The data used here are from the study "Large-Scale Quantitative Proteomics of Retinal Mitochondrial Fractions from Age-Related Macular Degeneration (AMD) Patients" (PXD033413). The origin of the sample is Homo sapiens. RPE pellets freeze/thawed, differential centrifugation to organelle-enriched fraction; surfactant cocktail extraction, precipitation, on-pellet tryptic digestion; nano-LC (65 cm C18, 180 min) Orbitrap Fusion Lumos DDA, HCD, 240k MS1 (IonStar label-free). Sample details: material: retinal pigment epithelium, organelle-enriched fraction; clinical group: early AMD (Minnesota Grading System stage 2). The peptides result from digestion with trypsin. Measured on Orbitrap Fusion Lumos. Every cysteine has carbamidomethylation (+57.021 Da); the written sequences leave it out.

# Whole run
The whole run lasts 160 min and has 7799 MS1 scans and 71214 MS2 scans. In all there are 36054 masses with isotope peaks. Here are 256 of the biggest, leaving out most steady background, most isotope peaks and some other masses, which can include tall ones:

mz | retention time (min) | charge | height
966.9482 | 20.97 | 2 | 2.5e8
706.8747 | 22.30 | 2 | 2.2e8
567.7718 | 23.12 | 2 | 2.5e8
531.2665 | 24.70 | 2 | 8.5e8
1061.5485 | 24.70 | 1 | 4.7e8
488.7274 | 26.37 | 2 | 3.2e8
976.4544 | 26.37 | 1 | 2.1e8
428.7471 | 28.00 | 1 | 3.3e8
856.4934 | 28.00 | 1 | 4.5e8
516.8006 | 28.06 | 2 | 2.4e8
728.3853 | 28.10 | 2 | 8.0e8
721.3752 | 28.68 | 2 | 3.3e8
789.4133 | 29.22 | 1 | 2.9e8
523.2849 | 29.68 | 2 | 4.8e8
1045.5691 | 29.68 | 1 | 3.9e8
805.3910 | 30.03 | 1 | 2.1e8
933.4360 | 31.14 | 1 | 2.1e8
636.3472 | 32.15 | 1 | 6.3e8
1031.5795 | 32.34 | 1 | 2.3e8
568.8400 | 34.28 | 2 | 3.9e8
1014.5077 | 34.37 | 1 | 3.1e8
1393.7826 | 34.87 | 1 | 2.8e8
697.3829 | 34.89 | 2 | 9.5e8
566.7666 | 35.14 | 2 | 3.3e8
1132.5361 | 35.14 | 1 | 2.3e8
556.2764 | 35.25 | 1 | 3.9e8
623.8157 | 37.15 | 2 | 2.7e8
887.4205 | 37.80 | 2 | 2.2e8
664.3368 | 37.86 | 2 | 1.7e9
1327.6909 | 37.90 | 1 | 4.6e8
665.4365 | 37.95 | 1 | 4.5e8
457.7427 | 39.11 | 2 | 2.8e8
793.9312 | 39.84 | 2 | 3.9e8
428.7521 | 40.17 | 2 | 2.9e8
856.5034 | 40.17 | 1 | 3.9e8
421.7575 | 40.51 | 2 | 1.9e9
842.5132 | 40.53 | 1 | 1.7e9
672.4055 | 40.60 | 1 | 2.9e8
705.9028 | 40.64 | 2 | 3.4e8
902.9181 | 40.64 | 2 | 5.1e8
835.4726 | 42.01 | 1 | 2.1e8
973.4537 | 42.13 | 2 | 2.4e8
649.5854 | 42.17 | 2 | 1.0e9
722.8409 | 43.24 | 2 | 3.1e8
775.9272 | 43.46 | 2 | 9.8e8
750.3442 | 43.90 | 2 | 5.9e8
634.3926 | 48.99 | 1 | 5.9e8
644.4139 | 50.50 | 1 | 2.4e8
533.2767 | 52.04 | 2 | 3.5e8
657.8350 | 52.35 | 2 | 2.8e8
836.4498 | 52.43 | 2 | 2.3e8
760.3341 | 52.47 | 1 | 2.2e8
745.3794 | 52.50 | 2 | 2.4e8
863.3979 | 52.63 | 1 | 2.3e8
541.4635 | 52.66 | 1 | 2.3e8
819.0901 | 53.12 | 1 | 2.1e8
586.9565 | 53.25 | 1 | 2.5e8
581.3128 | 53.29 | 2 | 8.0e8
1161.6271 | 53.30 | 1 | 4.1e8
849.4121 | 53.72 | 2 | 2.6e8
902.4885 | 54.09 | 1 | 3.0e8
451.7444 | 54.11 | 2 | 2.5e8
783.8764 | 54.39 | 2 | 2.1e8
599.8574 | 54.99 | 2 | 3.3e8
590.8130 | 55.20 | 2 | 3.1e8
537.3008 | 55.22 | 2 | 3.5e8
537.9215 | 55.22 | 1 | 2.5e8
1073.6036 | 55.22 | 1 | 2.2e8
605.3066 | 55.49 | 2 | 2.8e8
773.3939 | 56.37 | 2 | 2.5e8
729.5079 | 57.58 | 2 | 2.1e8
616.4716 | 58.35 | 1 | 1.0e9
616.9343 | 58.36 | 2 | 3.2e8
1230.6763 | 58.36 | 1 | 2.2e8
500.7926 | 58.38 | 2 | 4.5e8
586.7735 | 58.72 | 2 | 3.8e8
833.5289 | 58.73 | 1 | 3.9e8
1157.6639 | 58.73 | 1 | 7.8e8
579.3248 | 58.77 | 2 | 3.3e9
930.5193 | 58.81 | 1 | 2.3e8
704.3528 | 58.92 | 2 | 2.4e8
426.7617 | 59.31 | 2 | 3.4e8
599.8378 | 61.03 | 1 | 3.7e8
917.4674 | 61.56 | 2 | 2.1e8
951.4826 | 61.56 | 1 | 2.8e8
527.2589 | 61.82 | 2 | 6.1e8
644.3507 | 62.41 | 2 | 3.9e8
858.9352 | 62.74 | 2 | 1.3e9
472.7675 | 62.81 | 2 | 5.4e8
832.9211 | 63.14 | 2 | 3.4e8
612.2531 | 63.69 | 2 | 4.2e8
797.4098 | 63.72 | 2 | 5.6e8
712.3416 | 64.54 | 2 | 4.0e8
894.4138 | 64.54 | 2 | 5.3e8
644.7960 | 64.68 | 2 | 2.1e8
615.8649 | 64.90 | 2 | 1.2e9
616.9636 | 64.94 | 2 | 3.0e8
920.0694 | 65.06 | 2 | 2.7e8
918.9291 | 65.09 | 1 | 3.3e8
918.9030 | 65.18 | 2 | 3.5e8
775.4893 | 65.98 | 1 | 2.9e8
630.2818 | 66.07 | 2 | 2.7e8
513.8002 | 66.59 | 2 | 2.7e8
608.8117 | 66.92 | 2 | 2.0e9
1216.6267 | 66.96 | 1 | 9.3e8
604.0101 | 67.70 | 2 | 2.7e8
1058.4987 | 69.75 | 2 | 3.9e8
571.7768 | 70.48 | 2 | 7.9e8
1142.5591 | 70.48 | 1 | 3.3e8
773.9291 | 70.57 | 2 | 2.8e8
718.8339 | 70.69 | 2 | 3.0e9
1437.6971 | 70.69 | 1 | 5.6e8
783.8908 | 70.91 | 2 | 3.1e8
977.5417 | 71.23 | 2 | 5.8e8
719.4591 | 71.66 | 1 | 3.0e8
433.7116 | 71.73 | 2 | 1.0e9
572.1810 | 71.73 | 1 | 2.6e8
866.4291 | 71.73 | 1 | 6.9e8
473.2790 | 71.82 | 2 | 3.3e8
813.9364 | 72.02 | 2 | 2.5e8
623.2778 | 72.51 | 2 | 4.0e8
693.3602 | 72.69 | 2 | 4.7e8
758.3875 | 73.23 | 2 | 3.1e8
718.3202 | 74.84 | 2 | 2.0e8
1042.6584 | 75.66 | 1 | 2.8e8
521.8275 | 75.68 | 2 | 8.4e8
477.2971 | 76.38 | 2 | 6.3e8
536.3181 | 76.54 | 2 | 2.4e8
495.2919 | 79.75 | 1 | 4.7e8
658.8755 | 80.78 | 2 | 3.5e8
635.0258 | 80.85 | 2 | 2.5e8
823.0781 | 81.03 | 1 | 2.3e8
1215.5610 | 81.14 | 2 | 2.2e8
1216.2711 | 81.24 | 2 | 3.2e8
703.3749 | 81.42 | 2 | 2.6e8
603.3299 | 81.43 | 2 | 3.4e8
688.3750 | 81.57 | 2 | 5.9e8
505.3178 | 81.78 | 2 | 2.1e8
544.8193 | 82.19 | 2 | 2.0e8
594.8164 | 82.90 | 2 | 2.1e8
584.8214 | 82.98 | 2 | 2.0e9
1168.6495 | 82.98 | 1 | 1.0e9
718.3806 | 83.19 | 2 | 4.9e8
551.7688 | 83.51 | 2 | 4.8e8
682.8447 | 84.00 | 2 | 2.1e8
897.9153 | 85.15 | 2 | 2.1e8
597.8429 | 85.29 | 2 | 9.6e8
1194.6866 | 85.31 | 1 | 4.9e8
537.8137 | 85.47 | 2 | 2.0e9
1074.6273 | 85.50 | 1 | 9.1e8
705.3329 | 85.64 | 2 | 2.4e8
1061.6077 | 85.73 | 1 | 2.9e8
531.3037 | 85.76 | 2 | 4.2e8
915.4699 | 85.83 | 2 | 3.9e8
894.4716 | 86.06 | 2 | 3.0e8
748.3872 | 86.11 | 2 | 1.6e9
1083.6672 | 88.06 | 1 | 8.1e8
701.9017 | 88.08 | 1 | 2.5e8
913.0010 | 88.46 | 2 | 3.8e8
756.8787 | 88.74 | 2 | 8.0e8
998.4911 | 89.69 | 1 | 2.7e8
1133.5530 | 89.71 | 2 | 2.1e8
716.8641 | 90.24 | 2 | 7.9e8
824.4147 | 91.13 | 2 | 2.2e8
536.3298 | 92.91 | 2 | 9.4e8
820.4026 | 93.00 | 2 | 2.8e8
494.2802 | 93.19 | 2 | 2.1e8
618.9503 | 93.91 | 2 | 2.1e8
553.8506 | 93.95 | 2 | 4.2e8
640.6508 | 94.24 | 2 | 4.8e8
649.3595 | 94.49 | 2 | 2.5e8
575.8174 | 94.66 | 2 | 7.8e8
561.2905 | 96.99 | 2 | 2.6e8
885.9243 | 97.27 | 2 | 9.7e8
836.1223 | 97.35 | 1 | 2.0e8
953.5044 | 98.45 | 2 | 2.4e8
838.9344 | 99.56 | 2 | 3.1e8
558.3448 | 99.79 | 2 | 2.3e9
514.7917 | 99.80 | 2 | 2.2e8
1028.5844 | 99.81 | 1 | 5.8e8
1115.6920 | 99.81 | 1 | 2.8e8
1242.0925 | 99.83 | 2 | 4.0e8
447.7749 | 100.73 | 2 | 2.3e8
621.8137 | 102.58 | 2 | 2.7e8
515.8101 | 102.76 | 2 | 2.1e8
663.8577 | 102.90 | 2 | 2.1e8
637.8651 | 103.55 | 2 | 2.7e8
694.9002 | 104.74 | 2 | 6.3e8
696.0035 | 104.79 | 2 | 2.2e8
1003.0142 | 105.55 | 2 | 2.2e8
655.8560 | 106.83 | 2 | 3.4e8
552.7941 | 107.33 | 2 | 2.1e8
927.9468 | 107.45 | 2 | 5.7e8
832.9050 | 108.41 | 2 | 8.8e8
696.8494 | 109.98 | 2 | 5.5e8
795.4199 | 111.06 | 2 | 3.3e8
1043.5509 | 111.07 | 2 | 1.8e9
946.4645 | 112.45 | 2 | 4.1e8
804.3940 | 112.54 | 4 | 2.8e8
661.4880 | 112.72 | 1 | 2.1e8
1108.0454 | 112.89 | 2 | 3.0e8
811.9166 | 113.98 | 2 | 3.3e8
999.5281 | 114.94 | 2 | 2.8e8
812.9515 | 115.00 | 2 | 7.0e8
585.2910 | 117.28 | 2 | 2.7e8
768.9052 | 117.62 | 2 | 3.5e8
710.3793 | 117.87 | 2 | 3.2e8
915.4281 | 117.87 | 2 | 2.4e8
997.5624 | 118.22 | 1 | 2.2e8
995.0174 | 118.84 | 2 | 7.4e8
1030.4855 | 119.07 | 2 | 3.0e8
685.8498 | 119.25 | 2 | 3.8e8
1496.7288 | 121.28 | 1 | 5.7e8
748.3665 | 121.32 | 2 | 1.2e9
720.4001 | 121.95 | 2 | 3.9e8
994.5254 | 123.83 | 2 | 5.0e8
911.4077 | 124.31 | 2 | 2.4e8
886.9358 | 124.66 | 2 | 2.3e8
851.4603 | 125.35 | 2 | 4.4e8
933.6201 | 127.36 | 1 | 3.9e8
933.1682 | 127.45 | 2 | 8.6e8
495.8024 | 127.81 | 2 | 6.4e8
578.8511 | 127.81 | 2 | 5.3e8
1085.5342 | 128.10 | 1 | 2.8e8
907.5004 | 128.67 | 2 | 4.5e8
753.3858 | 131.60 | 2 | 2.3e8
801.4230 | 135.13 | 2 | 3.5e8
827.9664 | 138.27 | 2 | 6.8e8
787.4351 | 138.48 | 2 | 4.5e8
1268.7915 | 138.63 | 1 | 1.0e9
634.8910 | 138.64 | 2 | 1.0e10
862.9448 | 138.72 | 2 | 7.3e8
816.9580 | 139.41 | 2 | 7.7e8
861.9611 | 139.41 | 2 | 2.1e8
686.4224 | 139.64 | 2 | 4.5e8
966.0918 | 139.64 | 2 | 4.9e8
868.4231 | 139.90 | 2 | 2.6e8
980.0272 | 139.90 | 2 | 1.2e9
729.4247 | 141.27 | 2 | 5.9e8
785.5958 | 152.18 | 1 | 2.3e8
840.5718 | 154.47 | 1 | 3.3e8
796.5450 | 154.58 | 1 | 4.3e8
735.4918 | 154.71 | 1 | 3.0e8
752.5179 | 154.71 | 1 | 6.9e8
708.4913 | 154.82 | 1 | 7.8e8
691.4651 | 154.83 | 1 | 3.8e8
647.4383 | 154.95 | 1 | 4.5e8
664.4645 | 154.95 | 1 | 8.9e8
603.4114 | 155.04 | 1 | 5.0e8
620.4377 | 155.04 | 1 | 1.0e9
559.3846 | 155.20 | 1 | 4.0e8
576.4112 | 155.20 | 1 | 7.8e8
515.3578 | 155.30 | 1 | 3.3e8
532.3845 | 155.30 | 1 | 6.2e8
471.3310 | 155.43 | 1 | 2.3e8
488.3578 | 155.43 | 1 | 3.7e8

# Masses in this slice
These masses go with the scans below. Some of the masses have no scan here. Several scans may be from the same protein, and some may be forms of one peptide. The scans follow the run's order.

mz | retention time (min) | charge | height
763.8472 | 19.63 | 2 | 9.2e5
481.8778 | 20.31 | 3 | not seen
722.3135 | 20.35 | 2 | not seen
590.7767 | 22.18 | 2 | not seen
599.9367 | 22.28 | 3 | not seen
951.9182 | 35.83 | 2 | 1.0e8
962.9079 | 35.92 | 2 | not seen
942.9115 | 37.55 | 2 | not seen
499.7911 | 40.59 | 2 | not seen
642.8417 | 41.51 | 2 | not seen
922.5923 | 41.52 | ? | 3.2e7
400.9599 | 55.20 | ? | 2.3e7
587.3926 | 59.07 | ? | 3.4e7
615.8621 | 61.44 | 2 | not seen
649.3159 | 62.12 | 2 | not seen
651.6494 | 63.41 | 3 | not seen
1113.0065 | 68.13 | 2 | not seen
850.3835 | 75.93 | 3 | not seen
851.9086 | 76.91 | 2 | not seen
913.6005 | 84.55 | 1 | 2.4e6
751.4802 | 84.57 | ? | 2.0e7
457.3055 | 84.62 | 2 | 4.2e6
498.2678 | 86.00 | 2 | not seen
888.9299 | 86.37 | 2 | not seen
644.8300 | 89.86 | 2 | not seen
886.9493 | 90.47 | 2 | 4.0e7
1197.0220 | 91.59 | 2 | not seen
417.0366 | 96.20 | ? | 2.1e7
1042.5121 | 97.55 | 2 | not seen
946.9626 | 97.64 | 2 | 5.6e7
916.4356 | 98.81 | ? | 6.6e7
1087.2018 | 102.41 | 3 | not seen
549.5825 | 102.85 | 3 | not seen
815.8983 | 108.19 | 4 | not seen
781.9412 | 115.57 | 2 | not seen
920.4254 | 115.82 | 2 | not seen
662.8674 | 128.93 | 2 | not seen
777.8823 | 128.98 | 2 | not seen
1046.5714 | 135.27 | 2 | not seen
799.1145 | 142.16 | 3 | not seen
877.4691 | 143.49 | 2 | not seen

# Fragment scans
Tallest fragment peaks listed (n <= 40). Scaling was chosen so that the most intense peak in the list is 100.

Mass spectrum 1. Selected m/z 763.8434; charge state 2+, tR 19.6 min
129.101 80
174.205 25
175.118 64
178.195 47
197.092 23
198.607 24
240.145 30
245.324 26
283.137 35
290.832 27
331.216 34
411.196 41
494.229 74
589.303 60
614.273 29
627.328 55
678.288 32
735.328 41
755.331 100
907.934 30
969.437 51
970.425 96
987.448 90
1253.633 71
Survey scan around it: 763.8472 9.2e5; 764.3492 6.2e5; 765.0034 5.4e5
Peak assignments:
ion	m/z
y1	175.118
y2	331.216
y4	589.303
y8	987.448
y8^2	494.229
y12^2	735.328
b3	283.137
b4	411.196
y8-18	969.437
y8-17	970.425
y11-17^2	678.288
p-17^2	755.331
Peptide: GPQQEPGEDEERR, probability 99%
From: Chloride intracellular channel protein 6 (CLIC6, Q96NY7)

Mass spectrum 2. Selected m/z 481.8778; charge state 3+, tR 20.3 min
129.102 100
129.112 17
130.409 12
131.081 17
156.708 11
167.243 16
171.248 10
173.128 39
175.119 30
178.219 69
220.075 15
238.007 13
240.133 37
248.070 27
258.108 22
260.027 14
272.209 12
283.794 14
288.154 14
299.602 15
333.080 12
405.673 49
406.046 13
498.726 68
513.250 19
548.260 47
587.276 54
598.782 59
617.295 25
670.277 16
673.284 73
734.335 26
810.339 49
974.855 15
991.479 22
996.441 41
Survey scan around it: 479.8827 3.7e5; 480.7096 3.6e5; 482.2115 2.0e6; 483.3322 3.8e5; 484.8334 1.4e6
Peak assignments:
ion	m/z
y1	175.119
y4	513.250
y5	673.284
y6	810.339
y6^2	405.673
y8	996.441
y8^2	498.726
y9^2	548.260
y10^2	598.782
b2	248.070
y11-17^2	670.277
a2	220.075
TVS internal	288.154
Imm-R	129.112
Peptide: SCTVSVHCSNHR, probability 99%
From: GATOR2 complex protein WDR59 (WDR59, Q6PJI9)

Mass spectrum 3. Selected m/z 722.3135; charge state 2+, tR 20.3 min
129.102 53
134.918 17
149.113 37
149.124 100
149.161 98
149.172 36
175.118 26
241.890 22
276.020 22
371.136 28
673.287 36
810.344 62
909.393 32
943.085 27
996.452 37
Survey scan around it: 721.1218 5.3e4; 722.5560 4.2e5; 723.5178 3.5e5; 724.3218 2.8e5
The same neutral mass as scan 2, in a different charge state and at about the same time. Recurring here: scan 2's y1, y5, y6 and y8.
Peak assignments:
ion	m/z
y1	175.118
y5	673.287
y6	810.344
y7	909.393
y8	996.452
Peptide: SCTVSVHCSNHR, probability 90%
From: GATOR2 complex protein WDR59 (WDR59, Q6PJI9)

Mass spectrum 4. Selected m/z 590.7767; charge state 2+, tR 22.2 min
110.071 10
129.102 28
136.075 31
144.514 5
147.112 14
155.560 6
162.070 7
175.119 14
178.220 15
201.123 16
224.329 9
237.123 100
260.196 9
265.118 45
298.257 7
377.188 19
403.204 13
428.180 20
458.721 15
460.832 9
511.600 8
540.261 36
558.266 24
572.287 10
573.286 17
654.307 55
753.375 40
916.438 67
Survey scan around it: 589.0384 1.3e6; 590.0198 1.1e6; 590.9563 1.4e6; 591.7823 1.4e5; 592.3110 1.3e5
Peak assignments:
ion	m/z
y1	175.119
y3	403.204
y4	540.261
y5	654.307
y6	753.375
y6^2	377.188
y7	916.438
y7^2	458.721
b2	265.118
b3	428.180
a2	237.123
Imm-H	110.071
Imm-Y	136.075
Peptide: TYYVNHNNR, probability 99%
From: E3 ubiquitin-protein ligase NEDD4-like (NEDD4L, Q96PU5)

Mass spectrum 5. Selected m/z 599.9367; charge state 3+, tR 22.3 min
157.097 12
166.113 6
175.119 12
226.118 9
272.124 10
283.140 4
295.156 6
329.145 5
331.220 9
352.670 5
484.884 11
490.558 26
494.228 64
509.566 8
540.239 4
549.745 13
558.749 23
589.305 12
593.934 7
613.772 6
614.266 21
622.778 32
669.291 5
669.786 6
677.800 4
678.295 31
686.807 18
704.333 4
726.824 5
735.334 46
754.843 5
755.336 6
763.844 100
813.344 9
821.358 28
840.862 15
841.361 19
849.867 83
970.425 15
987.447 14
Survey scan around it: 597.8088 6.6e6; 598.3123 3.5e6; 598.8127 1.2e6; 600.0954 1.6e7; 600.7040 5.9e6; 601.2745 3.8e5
Compared with scan 1, the neutral mass is about 271.12 Da heavier. The peaks in common include scan 1's y1, y2, y4, y8, y8^2 and y12^2.
Peak assignments:
ion	m/z
y1	175.119
y2	331.220
y2^2	166.113
y4	589.305
y4^2	295.156
y5	704.333
y5^2	352.670
y8	987.447
y8^2	494.228
y9^2	558.749
y10^2	622.778
y11^2	686.807
y12^2	735.334
y13^2	763.844
y13^3	509.566
y14^2	821.358
y15^2	849.867
b2	157.097
b3	272.124
b4	329.145
y8-17	970.425
y9-18^2	549.745
y10-18^2	613.772
y10-17^2	614.266
y11-18^2	677.800
y11-17^2	678.295
y12-17^2	726.824
y13-18^2	754.843
y13-17^2	755.336
y15-18^2	840.862
y15-17^2	841.361
p-18^3	593.934
PQ internal	226.118
GPQ internal	283.140
Peptide: VGDGPQQEPGEDEERR, probability 99%
From: Chloride intracellular channel protein 6 (CLIC6, Q96NY7)

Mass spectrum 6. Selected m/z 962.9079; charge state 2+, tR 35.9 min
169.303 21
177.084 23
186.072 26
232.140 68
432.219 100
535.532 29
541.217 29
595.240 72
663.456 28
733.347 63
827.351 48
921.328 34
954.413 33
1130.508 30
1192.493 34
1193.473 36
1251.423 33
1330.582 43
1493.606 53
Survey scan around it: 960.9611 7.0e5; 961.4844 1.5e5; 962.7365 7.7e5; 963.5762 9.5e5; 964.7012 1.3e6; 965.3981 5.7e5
Peak assignments:
ion	m/z
y2	232.140
y4	432.219
y7	733.347
y12	1130.508
y14	1330.582
b6	595.240
b13	1192.493
b16	1493.606
p-17^2	954.413
Peptide: VGDSVDAEGPAGDSVDAEGR and a sodium ion in place of a proton (+21.982 Da), position not fixed by the fragments, probability 40%
From: Chloride intracellular channel protein 6 (CLIC6, Q96NY7), if the peptide is right

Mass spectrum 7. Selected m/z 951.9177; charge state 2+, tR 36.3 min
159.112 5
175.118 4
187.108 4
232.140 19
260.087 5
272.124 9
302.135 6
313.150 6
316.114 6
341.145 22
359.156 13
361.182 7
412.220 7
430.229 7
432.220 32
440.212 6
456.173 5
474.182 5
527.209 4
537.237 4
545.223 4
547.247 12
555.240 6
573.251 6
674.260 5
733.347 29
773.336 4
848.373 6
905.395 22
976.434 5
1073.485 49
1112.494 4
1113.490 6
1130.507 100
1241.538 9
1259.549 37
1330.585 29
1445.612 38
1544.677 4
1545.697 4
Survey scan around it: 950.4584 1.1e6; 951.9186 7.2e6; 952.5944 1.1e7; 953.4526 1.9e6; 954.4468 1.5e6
Peak assignments:
ion	m/z
y1	175.118
y2	232.140
y3	361.182
y4	432.220
y5	547.247
y7	733.347
y8	848.373
y9	905.395
y10	976.434
y11	1073.485
y12	1130.507
y13	1259.549
y14	1330.585
y15	1445.612
y16	1544.677
b3	272.124
b4	359.156
b6	573.251
b8	773.336
y12-18	1112.494
y12-17	1113.490
y13-18	1241.538
b4-18	341.145
b5-18	440.212
b6-18	555.240
SV-28 internal	159.112
SV internal	187.108
GDS internal	260.087
DSV internal	302.135
DAE internal	316.114
Peptide: VGDSVDAEGPAGDSVDAEGR, probability 99%
From: Chloride intracellular channel protein 6 (CLIC6, Q96NY7)

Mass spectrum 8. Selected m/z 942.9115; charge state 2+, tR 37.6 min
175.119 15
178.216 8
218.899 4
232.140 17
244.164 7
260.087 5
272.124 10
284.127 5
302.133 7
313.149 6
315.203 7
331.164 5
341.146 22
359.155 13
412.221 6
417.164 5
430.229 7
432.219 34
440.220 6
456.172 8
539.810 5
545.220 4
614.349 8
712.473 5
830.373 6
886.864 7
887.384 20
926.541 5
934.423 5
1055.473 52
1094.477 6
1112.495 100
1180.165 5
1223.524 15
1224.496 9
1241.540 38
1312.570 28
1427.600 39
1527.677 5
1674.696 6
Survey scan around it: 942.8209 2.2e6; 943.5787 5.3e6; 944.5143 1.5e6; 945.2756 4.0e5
Peak assignments:
ion	m/z
y1	175.119
y2	232.140
y4	432.219
y9	887.384
y12	1112.495
y13	1241.540
y14	1312.570
y15	1427.600
b3	272.124
b4	359.155
y12-18	1094.477
y13-18	1223.524
b4-18	341.146
a4	331.164
GDS internal	260.087
DSV internal	302.133
Peptide: VGDSVDAEGPAGD[-18.0106]SVDAEGR, probability 40% or VGDSVDAEGPAGDSVD[-18.0106]AEGR, probability 35% or VGDSVDAEGPAGDS[-18.0106]VDAEGR, probability 15%
From: Chloride intracellular channel protein 6 (CLIC6, Q96NY7)

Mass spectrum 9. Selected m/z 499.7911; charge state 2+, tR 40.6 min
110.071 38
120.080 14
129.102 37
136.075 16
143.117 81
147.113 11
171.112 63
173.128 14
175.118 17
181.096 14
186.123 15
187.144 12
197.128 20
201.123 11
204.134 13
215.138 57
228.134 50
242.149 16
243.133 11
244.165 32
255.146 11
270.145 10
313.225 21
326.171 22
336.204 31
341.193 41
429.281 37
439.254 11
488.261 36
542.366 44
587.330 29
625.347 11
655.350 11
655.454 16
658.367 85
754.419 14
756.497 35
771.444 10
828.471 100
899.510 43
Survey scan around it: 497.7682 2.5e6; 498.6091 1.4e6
Peak assignments:
ion	m/z
y1	147.113
y2	204.134
y3	341.193
y4	488.261
y5	587.330
y6	658.367
y7	771.444
y8	828.471
y9	899.510
b2	171.112
b3	228.134
y1-18	129.102
y2-18	186.123
y7-17	754.419
a2	143.117
AGL internal	242.149
Imm-H	110.071
Imm-F	120.080
Peptide: VAGLAVFHGK, probability 99%
From: E3 ubiquitin-protein ligase NEDD4-like (NEDD4L, Q96PU5)

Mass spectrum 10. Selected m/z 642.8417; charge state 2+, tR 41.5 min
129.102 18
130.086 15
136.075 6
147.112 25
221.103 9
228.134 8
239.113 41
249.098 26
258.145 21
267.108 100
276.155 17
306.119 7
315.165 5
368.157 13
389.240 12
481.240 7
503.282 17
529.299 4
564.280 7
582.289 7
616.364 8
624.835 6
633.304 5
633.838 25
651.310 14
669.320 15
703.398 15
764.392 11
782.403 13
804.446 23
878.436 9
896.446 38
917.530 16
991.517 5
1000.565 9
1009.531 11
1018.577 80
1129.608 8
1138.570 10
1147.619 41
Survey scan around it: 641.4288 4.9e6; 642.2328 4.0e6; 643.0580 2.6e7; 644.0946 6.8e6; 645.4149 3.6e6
Peak assignments:
ion	m/z
y1	147.112
y2	276.155
y3	389.240
y4	503.282
y5	616.364
y6	703.398
y7	804.446
y8	917.530
y9	1018.577
y10	1147.619
b2	267.108
b3	368.157
b4	481.240
b5	582.289
b6	669.320
b7	782.403
b8	896.446
b9	1009.531
b10	1138.570
y1-18	129.102
y1-17	130.086
y2-18	258.145
y9-18	1000.565
y10-18	1129.608
b2-18	249.098
b5-18	564.280
b6-18	651.310
b7-18	764.392
b8-18	878.436
b9-18	991.517
a2	239.113
p-18^2	633.838
LN internal	228.134
SLN internal	315.165
Peptide: HETLTSLNLEK, probability 99%
From: Protein FAM162A (FAM162A, Q96A26)

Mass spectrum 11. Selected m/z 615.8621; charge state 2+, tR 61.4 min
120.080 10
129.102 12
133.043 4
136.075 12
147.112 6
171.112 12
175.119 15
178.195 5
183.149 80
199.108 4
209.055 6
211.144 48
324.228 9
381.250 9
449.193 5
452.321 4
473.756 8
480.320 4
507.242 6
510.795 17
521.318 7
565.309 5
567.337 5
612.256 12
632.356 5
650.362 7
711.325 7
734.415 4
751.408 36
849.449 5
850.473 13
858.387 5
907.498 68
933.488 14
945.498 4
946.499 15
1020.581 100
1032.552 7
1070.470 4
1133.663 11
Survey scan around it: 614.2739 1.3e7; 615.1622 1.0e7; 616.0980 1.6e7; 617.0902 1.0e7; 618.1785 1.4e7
Peak assignments:
ion	m/z
y1	175.119
y4	521.318
y5	650.362
y6	751.408
y7	850.473
y8	907.498
y9	1020.581
y9^2	510.795
y10	1133.663
y10^2	567.337
b2	211.144
b3	324.228
b4	381.250
b5	480.320
y5-18	632.356
a2	183.149
a5	452.321
LG internal	171.112
Imm-F	120.080
Peptide: PILGVTEAFKR, probability 99%
From: Aspartate aminotransferase, mitochondrial (GOT2, P00505)

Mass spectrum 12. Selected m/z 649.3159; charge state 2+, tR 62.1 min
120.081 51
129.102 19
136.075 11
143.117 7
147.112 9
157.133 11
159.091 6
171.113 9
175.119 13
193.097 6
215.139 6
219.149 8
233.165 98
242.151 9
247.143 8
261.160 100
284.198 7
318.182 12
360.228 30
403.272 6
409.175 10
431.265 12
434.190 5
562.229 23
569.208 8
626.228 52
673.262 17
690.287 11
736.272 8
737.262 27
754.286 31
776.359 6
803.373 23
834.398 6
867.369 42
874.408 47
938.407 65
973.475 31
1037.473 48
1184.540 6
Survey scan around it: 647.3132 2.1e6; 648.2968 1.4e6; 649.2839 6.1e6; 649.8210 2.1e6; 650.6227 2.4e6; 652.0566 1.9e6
Peak assignments:
ion	m/z
y1	147.112
y3	409.175
y4	569.208
y5	626.228
y6	754.286
y7	867.369
y7^2	434.190
y8	938.407
y9	1037.473
y10	1184.540
b2	261.160
b3	360.228
b4	431.265
y1-18	129.102
y5-64	562.229
y6-64	690.287
y6-18	736.272
y6-17	737.262
y7-64	803.373
y8-64	874.408
y9-64	973.475
a2	233.165
a4	403.272
VA-28 internal	143.117
VA internal	171.113
FV-28 internal	219.149
LQ internal	242.151
FV internal	247.143
VAL internal	284.198
FVA internal	318.182
Imm-F	120.081
Peptide: LFVALQGCM[+15.9949]DK, probability 99%
From: Very long-chain specific acyl-CoA dehydrogenase, mitochondrial (ACADVL, P49748)

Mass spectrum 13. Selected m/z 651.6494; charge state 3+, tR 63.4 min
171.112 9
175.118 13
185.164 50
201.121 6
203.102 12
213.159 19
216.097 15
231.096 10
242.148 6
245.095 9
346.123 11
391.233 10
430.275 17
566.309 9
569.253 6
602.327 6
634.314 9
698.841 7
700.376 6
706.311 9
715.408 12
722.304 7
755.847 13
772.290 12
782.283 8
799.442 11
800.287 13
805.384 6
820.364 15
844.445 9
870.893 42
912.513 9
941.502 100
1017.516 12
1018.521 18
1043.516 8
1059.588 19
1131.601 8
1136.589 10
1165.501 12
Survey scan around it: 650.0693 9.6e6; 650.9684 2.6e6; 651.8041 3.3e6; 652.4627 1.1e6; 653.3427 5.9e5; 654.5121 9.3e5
Peak assignments:
ion	m/z
y1	175.118
y4	430.275
y6	602.327
y7	715.408
y8	844.445
y9	941.502
y14^2	755.847
y15^2	820.364
y16^2	870.893
b2	213.159
a2	185.164
IG internal	171.112
TE-28 internal	203.102
TE internal	231.096
TED internal	346.123
Peptide: VLTEDEMGHPEIGDAIAR, probability 99%
From: Farnesyl pyrophosphate synthase (FDPS, P14324)

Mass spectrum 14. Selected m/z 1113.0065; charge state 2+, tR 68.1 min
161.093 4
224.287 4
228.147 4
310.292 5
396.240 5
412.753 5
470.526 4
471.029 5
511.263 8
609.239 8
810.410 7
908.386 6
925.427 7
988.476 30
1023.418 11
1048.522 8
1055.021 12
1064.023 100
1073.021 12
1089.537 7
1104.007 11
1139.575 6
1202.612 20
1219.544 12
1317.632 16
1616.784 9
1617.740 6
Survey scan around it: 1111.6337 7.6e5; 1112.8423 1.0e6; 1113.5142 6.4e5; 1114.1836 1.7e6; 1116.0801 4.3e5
Peak assignments: none made
Peptide: none found

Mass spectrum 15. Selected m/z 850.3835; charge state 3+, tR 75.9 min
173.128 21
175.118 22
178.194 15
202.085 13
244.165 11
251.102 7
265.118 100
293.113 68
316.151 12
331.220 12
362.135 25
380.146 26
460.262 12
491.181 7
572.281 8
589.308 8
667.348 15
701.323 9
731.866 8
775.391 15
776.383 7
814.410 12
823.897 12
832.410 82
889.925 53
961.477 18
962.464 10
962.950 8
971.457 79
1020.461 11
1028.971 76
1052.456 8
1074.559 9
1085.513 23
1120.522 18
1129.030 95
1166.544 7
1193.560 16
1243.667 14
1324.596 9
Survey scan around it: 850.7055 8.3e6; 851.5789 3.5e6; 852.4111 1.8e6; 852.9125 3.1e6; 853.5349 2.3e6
Peak assignments:
ion	m/z
y1	175.118
y2	331.220
y3	460.262
y4	589.308
y10^2	667.348
y11^2	731.866
y12^2	775.391
y13^2	832.410
y14^2	889.925
y15^2	971.457
y16^2	1028.971
y17^2	1085.513
y18^2	1129.030
y19^2	1193.560
b2	293.113
b3	380.146
y4-17	572.281
y5-17	701.323
y6-17	814.410
y7-17	961.477
y8-17	1074.559
y13-17^2	823.897
y15-18^2	962.464
y15-17^2	962.950
y16-17^2	1020.461
y18-17^2	1120.522
b3-18	362.135
a2	265.118
NS internal	202.085
SLD internal	316.151
Peptide: YESLDYDNSENQLFLEEERR, probability 99%
From: H(+)/Cl(-) exchange transporter 7 (CLCN7, P51798)

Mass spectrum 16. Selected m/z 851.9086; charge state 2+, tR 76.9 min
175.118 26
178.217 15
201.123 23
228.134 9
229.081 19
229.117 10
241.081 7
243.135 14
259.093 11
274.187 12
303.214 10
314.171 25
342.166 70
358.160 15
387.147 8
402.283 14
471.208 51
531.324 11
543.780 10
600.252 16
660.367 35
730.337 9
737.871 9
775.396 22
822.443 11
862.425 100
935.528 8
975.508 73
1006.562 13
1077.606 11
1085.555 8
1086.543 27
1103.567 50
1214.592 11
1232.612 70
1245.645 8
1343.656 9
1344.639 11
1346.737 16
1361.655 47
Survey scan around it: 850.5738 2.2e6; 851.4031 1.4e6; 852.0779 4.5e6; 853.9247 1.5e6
Peak assignments:
ion	m/z
y1	175.118
y2	274.187
y3	402.283
y4	531.324
y5	660.367
y6	775.396
y7	862.425
y8	975.508
y9	1103.567
y10	1232.612
y11	1361.655
y12^2	737.871
b2	229.081
b3	342.166
b4	471.208
b5	600.252
y9-18	1085.555
y9-17	1086.543
y9-17^2	543.780
y10-18	1214.592
y11-17	1344.639
a3	314.171
LS internal	201.123
DL internal	229.117
EE-18 internal	241.081
LE internal	243.135
EE internal	259.093
DLE internal	358.160
EEQ internal	387.147
Peptide: [+42.0106]-ADLEEQLSDEEKVR, probability 99%
From: F-actin-capping protein subunit alpha-2 (CAPZA2, P47755)

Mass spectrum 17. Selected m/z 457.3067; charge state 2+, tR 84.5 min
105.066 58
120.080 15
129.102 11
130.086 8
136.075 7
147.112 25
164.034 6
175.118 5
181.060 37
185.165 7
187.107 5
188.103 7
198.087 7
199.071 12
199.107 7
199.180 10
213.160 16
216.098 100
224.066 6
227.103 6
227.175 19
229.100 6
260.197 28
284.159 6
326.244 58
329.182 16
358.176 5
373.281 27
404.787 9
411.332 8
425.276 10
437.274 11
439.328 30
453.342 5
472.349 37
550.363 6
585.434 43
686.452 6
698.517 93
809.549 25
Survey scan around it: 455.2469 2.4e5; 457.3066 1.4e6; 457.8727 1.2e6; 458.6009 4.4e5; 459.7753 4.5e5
Peak assignments:
ion	m/z
y1	147.112
y2	260.197
y3	373.281
y4	472.349
y5	585.434
y6	698.517
b2	216.098
b3	329.182
y1-18	129.102
y1-17	130.086
y7-17	809.549
b2-18	198.087
b2-17	199.071
a2	188.103
IV-28 internal	185.165
LI-28 internal	199.180
IV internal	213.160
LI internal	227.175
LIV internal	326.244
LIVL internal	439.328
Peptide: SQLIVLLK, probability 99%
From: H(+)/Cl(-) exchange transporter 7 (CLCN7, P51798)

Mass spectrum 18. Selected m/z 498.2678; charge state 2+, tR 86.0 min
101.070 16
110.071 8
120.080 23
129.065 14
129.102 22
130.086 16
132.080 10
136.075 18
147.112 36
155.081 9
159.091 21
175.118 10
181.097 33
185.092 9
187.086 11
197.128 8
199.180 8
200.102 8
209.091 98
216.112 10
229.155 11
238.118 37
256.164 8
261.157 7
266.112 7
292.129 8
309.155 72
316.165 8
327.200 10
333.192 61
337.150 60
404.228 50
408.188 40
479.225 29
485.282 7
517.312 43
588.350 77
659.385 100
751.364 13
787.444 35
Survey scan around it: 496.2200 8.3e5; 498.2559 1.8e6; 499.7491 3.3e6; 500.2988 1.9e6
Peak assignments:
ion	m/z
y1	147.112
y2	333.192
y3	404.228
y4	517.312
y5	588.350
y6	659.385
y8	787.444
b2	209.091
b3	266.112
b4	337.150
b5	408.188
b6	479.225
y1-18	129.102
y1-17	130.086
y2-17	316.165
a2	181.097
a3	238.118
a4	309.155
GA internal	129.065
PG internal	155.081
GAA internal	200.102
AAL internal	256.164
AAAL internal	327.200
Imm-Q	101.070
Imm-W	159.091
Peptide: [-17.0265]-QPGAAALAWK, probability 99%
From: Trimeric intracellular cation channel type B (TMEM38B, Q9NVV0)

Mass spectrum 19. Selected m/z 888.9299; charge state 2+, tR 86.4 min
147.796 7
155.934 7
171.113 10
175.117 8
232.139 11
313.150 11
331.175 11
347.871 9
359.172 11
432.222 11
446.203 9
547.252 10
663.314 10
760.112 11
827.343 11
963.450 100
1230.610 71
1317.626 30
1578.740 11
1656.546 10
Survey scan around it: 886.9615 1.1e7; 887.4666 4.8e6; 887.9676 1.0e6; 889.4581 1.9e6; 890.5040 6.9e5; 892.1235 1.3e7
Peak assignments:
ion	m/z
y1	175.117
y2	232.139
y8	963.450
y11	1230.610
y12	1317.626
y15	1578.740
b4	313.150
b6	547.252
a2	171.113
PGGF internal	359.172
PGGFS internal	446.203
Peptide: TPGGFSPGIPFQTEEGR, probability 90%
From: Bridge-like lipid transfer protein family member 1 (BLTP1, Q2LD37)

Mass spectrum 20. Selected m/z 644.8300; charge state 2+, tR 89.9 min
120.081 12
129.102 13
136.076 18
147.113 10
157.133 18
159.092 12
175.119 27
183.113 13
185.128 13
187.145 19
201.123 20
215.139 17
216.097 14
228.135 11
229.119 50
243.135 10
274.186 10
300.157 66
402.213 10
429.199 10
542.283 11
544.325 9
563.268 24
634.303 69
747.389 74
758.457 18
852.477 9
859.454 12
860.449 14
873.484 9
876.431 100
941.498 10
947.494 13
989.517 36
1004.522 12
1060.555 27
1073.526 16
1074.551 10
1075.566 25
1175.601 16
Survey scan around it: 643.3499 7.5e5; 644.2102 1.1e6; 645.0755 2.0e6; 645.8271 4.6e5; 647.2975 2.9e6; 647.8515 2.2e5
Peak assignments:
ion	m/z
y1	175.119
y2	274.186
y4	563.268
y5	634.303
y6	747.389
y7	876.431
y8	989.517
y9	1060.555
y10	1175.601
b2	229.119
b3	300.157
b5	542.283
a2	201.123
AL-28 internal	157.133
AL internal	185.128
LE-28 internal	215.139
LE internal	243.135
DALE internal	429.199
Peptide: LDALEIACEVR, probability 99%
From: Coiled-coil and C2 domain-containing protein 1A (CC2D1A, Q6P1N0)

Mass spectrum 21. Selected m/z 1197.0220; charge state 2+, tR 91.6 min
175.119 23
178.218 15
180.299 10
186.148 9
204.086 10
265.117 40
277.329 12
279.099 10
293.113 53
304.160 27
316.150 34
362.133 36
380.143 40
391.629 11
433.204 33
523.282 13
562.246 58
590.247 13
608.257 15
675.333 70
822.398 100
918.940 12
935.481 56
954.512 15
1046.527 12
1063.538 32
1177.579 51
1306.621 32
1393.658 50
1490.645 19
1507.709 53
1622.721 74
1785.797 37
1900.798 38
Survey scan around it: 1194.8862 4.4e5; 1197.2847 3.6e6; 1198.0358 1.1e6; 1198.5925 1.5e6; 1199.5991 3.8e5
Against scan 15, this peptide measures about 156.10 Da lighter. The peaks in common include that scan's b2, b3 and y1. Shifted by that mass: scan 15's y3 to 304.160 (y2 here), y4 to 433.204 (y3 here).
Peak assignments:
ion	m/z
y1	175.119
y2	304.160
y3	433.204
y4	562.246
y5	675.333
y6	822.398
y7	935.481
y8	1063.538
y9	1177.579
y10	1306.621
y11	1393.658
y12	1507.709
y13	1622.721
y14	1785.797
y15	1900.798
b2	293.113
b3	380.143
b5	608.257
y8-17	1046.527
b3-18	362.133
b5-18	590.247
a2	265.117
DY internal	279.099
SLD internal	316.150
Peptide: YESLDYDNSENQLFLEEER, probability 99%
From: H(+)/Cl(-) exchange transporter 7 (CLCN7, P51798)

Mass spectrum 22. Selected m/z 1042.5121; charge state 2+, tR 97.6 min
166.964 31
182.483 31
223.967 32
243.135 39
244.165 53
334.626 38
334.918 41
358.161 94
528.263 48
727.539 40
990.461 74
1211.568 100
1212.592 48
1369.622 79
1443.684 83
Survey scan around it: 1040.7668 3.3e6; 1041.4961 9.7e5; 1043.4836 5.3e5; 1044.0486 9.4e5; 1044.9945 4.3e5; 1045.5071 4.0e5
Peak assignments:
ion	m/z
y13	1443.684
b2	243.135
b3	358.161
b5	528.263
y12-17	1369.622
b12-18	1212.592
Peptide: LEDVALGCLATSNTEYLSK, probability 60%
From: PDZ domain-containing protein 8 (PDZD8, Q8NEN9), if the peptide is right

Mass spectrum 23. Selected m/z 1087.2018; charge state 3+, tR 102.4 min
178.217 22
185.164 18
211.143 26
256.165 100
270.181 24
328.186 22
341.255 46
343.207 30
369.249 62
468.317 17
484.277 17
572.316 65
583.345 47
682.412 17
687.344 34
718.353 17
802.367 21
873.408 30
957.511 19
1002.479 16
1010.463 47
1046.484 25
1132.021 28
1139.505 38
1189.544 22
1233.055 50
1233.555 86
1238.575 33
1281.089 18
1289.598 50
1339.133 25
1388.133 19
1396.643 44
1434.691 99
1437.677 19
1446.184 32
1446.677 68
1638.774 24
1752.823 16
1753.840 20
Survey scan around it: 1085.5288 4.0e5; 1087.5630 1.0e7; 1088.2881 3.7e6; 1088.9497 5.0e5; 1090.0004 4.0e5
Peak assignments:
ion	m/z
y3	343.207
y5	572.316
y6	687.344
y7	802.367
y8	873.408
y9	1010.463
y10	1139.505
y11	1238.575
y13	1434.691
y15	1638.774
y16	1752.823
y21^2	1132.021
y22^2	1189.544
y23^2	1233.055
y24^2	1289.598
y25^2	1339.133
y26^2	1396.643
y27^2	1446.184
b3	256.165
b4	369.249
b5	468.317
b6	583.345
b7	682.412
y24-17^2	1281.089
y26-17^2	1388.133
y27-17^2	1437.677
a4	341.255
GVI internal	270.181
IVD internal	328.186
y23^2+i	1233.555
y27^2+i	1446.677
y16+i	1753.840
Peptide: VGVIVDVLSDTASNHNGFPVVEHADDTQPAR, probability 99%
From: H(+)/Cl(-) exchange transporter 7 (CLCN7, P51798)

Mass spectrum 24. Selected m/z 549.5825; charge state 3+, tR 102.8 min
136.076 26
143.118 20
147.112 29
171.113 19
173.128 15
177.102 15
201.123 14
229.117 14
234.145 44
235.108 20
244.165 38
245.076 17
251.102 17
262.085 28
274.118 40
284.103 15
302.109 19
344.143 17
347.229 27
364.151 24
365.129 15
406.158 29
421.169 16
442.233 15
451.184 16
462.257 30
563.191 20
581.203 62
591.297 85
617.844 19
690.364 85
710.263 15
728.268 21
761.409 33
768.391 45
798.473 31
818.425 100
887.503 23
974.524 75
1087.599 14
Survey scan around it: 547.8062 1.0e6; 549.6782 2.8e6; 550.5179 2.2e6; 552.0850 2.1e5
Peak assignments:
ion	m/z
y1	147.112
y2	234.145
y3	347.229
y4	462.257
y5	591.297
y6	690.364
y7	761.409
y8	818.425
b2	262.085
b5	581.203
b6	728.268
b5-18	563.191
b6-18	710.263
AV-28 internal	143.118
AV internal	171.113
IS-28 internal	173.128
IS internal	201.123
VE internal	229.117
ED internal	245.076
VED internal	344.143
DFT internal	364.151
CGF internal	365.129
DFTG internal	421.169
Peptide: TCGFDFTGAVEDISK, probability 99%
From: Aspartate aminotransferase, mitochondrial (GOT2, P00505)

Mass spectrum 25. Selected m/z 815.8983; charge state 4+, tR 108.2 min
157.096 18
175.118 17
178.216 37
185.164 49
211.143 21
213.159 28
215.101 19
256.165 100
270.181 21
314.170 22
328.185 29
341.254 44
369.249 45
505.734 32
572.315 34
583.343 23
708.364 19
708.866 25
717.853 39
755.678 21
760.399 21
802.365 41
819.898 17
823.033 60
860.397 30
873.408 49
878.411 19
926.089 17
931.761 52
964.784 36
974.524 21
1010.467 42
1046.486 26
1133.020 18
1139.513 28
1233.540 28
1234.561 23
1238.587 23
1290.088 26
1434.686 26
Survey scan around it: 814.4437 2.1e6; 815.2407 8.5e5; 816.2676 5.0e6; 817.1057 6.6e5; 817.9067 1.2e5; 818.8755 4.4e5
Against scan 23, the neutral mass is about 0.98 Da heavier. Shared peaks include scan 23's b6, y5, y7, y8, y9, y10, y11 and y13. Shifted by that mass, divided by the ion's charge: that scan's y23^2 to 1233.540, y24^2 to 1290.088.
Peak assignments:
ion	m/z
y1	175.118
y5	572.315
y7	802.365
y8	873.408
y9	1010.467
y9^2	505.734
y10	1139.513
y11	1238.587
y13	1434.686
y13^2	717.853
y15^2	819.898
y19^2	1046.486
y23^2	1233.540
y24^2	1290.088
y24^3	860.397
y26^3	931.761
y27^3	964.784
b2	157.096
b3	256.165
b4	369.249
b6	583.343
a4	341.254
VI-28 internal	185.164
VI internal	213.159
VD internal	215.101
GVI internal	270.181
VDV internal	314.170
IVD internal	328.185
Peptide: VGVIVDVLSDTASNHN[+0.9840]GFPVVEHADDTQPAR, probability 85% or VGVIVDVLSDTASN[+0.9840]HNGFPVVEHADDTQPAR, probability 15%
From: H(+)/Cl(-) exchange transporter 7 (CLCN7, P51798)

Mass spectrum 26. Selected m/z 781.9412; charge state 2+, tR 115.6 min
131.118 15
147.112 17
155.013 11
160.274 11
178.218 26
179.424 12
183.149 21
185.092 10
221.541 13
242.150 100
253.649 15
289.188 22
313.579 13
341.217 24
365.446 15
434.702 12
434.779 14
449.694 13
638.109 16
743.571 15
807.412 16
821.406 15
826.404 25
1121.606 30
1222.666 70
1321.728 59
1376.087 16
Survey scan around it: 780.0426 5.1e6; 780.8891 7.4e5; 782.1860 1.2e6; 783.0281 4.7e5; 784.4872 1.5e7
Peak assignments:
ion	m/z
y1	147.112
y3	289.188
y10	1121.606
y11	1222.666
y12	1321.728
b2	242.150
b3	341.217
Peptide: IQVTTDLYQVLAAK, probability 90%
From: Adenylate cyclase type 6 (ADCY6, O43306)

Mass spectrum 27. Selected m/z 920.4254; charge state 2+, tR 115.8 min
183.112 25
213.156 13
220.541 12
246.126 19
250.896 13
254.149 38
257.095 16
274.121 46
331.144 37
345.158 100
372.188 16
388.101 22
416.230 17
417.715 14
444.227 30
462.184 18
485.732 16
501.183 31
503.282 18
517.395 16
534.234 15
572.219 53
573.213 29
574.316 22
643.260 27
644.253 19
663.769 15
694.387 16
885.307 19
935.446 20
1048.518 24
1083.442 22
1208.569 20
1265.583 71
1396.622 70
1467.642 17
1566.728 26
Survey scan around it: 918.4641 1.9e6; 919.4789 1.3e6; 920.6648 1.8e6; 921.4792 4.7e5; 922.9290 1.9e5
Peak assignments:
ion	m/z
y4	503.282
y5	574.316
y8	935.446
y10	1208.569
y11	1265.583
y12	1396.622
y14	1566.728
b2	274.121
b3	345.158
b4	444.227
y3-18	372.188
a2	246.126
a4	416.230
CAV internal	331.144
CAVM internal	462.184
Peptide: ICAVMGCIMTEALENK, probability 99%
From: Bridge-like lipid transfer protein family member 1 (BLTP1, Q2LD37)

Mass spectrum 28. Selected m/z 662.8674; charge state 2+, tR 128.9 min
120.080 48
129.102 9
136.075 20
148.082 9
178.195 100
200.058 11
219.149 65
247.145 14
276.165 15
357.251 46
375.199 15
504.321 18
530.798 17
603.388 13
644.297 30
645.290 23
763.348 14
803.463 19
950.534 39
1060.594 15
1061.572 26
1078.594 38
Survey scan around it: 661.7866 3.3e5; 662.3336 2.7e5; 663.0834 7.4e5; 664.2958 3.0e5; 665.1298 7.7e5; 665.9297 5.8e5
Peak assignments:
ion	m/z
y3	357.251
y4	504.321
y5	603.388
y7	803.463
y8	950.534
y9	1078.594
b2	247.145
b3	375.199
y1-18	129.102
y9-18	1060.594
y9-17	1061.572
y9-18^2	530.798
a2	219.149
Imm-F	120.080
Peptide: FVQFAEVFPLK, probability 99%
From: Transmembrane protein 35B (TMEM35B, Q8NCS4)

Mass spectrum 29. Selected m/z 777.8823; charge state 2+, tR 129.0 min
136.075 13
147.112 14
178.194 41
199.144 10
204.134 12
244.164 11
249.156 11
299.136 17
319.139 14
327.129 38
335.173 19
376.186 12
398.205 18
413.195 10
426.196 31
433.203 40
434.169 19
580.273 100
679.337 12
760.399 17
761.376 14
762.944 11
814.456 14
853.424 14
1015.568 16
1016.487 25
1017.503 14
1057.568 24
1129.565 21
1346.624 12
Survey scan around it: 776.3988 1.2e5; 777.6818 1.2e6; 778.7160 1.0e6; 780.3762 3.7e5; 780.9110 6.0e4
Peak assignments:
ion	m/z
y1	147.112
y2	204.134
y3	335.173
y8	853.424
y9	1016.487
y10	1129.565
b4	327.129
b5	426.196
a4	299.136
Imm-Y	136.075
Peptide: [-17.0265]-QSGAVLYNSFGIMGK, probability 99%
From: Bridge-like lipid transfer protein family member 1 (BLTP1, Q2LD37)

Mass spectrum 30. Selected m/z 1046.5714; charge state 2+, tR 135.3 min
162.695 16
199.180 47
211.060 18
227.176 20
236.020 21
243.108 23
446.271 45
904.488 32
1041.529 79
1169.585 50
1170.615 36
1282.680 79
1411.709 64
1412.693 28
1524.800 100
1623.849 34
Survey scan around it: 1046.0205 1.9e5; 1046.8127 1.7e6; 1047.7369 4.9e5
Peak assignments:
ion	m/z
y4	446.271
y9	1041.529
y10	1169.585
y11	1282.680
y12	1411.709
y13	1524.800
y14	1623.849
b2	227.176
a2	199.180
NQ internal	243.108
Peptide: LINQVLELQHTLEDLSAR, probability 99%
From: Short coiled-coil protein (SCOC, Q9UIL1)

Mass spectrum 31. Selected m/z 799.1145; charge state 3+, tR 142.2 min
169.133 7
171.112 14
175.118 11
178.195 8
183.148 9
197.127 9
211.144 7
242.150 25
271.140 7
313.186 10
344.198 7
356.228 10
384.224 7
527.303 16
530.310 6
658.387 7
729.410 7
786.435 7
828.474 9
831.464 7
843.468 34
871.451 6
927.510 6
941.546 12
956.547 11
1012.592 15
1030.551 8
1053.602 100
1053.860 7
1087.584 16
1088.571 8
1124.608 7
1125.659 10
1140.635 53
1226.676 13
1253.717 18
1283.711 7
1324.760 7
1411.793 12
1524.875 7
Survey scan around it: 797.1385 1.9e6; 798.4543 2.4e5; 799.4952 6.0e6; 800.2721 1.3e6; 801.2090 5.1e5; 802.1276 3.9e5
Peak assignments:
ion	m/z
y1	175.118
y5	658.387
y6	786.435
y7	843.468
y8	956.547
y9	1053.602
y9^2	527.303
y10	1140.635
y11	1253.717
y12	1324.760
y13	1411.793
y14	1524.875
b2	171.112
b3	242.150
b4	313.186
b5	384.224
b13-18	1124.608
a5	356.228
PV-28 internal	169.133
PL-28 internal	183.148
PV internal	197.127
PL internal	211.144
AAAG internal	271.140
PVF internal	344.198
Peptide: GLAAAGSPVFLSALSPLGQQLLER, probability 99%
From: Monocarboxylate transporter 3 (SLC16A8, O95907)

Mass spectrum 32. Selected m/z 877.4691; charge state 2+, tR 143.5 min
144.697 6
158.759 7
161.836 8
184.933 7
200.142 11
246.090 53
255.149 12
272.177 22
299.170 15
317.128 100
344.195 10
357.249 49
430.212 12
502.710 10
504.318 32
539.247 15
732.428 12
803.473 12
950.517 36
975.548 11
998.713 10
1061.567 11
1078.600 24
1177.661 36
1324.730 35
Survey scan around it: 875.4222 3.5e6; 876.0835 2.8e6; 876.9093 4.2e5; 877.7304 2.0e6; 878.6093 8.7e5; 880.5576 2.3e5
Compared with scan 28, the neutral mass is about 429.20 Da heavier. The peaks in common include scan 28's y3, y4, y7 and y9.
Peak assignments:
ion	m/z
y3	357.249
y4	504.318
y6	732.428
y7	803.473
y9	1078.600
y10	1177.661
y11	1324.730
b2	246.090
b3	317.128
b4	430.212
y9-17	1061.567
NAL internal	299.170
VFP internal	344.195
Peptide: MNALFVQFAEVFPLK, probability 99%
From: Transmembrane protein 35B (TMEM35B, Q8NCS4)

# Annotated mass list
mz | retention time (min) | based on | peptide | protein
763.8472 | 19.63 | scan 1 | GPQQEPGEDEERR | CLIC6
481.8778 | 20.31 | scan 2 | SCTVSVHCSNHR | WDR59
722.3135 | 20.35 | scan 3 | SCTVSVHCSNHR | WDR59
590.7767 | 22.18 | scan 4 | TYYVNHNNR | NEDD4L
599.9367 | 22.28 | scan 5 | VGDGPQQEPGEDEERR | CLIC6
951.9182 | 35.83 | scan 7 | VGDSVDAEGPAGDSVDAEGR | CLIC6
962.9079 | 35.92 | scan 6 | VGDSVDAEGPAGDSVDAEGR, carrying a sodium ion in place of a proton (+21.982 Da) at an undetermined site (only a guess) | CLIC6, if the peptide is right
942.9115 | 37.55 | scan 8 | VGDSVDAEGPAGD[-18.0106]SVDAEGR (site uncertain) | CLIC6
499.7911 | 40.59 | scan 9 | VAGLAVFHGK | NEDD4L
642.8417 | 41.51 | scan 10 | HETLTSLNLEK | FAM162A
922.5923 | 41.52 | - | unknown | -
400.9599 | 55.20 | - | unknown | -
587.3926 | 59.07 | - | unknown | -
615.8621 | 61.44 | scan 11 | PILGVTEAFKR | GOT2
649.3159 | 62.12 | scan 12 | LFVALQGCM[+15.9949]DK | ACADVL
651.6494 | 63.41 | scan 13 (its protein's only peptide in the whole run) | VLTEDEMGHPEIGDAIAR | FDPS (rests on one peptide)
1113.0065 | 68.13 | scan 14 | unknown | -
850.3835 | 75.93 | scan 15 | YESLDYDNSENQLFLEEERR | CLCN7
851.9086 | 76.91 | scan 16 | [+42.0106]-ADLEEQLSDEEKVR | CAPZA2
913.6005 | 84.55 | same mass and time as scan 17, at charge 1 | SQLIVLLK | CLCN7
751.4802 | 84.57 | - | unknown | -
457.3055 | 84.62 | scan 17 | SQLIVLLK | CLCN7
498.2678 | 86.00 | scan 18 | [-17.0265]-QPGAAALAWK | TMEM38B
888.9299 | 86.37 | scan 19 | TPGGFSPGIPFQTEEGR | BLTP1
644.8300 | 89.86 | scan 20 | LDALEIACEVR | CC2D1A
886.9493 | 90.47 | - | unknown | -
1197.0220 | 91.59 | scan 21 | YESLDYDNSENQLFLEEER | CLCN7
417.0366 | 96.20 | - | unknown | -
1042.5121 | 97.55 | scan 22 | LEDVALGCLATSNTEYLSK (uncertain) | PDZD8, if the peptide is right
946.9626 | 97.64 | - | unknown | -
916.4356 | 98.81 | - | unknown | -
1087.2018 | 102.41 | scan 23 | VGVIVDVLSDTASNHNGFPVVEHADDTQPAR | CLCN7
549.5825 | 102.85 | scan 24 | TCGFDFTGAVEDISK | GOT2
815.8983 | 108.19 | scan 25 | VGVIVDVLSDTASNHN[+0.9840]GFPVVEHADDTQPAR (site uncertain) | CLCN7
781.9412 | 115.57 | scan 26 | IQVTTDLYQVLAAK | ADCY6
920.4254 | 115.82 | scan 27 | ICAVMGCIMTEALENK | BLTP1
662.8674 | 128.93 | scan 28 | FVQFAEVFPLK | TMEM35B
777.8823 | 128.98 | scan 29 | [-17.0265]-QSGAVLYNSFGIMGK | BLTP1
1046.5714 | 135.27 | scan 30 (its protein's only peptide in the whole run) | LINQVLELQHTLEDLSAR | SCOC (rests on one peptide)
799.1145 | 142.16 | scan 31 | GLAAAGSPVFLSALSPLGQQLLER | SLC16A8
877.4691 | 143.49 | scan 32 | MNALFVQFAEVFPLK | TMEM35B

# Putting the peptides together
- Scans 1, 5, 7 and 8: 3 peptides of Chloride intracellular channel protein 6 (CLIC6, Q96NY7). These scans cover residues 226-245 and 359-374 of its 704 residues. Scan 6 may belong here too.
- Scans 4 and 9: 2 peptides of E3 ubiquitin-protein ligase NEDD4-like (NEDD4L, Q96PU5). These scans cover residues 209-217 and 716-725 of its 975 residues.
- Scans 11 and 24: 2 peptides of Aspartate aminotransferase, mitochondrial (GOT2, P00505). These scans cover residues 43-53 and 186-200 of its 430 residues.
- Scans 15, 17, 21, 23 and 25: 4 peptides of H(+)/Cl(-) exchange transporter 7 (CLCN7, P51798). These scans cover residues 94-113, 644-674 and 682-689 of its 805 residues.
- Scans 19, 27 and 29: 3 peptides of Bridge-like lipid transfer protein family member 1 (BLTP1, Q2LD37). These scans cover residues 1907-1921, 2062-2077 and 3701-3717 of its 5005 residues.
- Scans 28 and 32: 2 peptides of Transmembrane protein 35B (TMEM35B, Q8NCS4). These scans cover residues 36-50 of its 154 residues.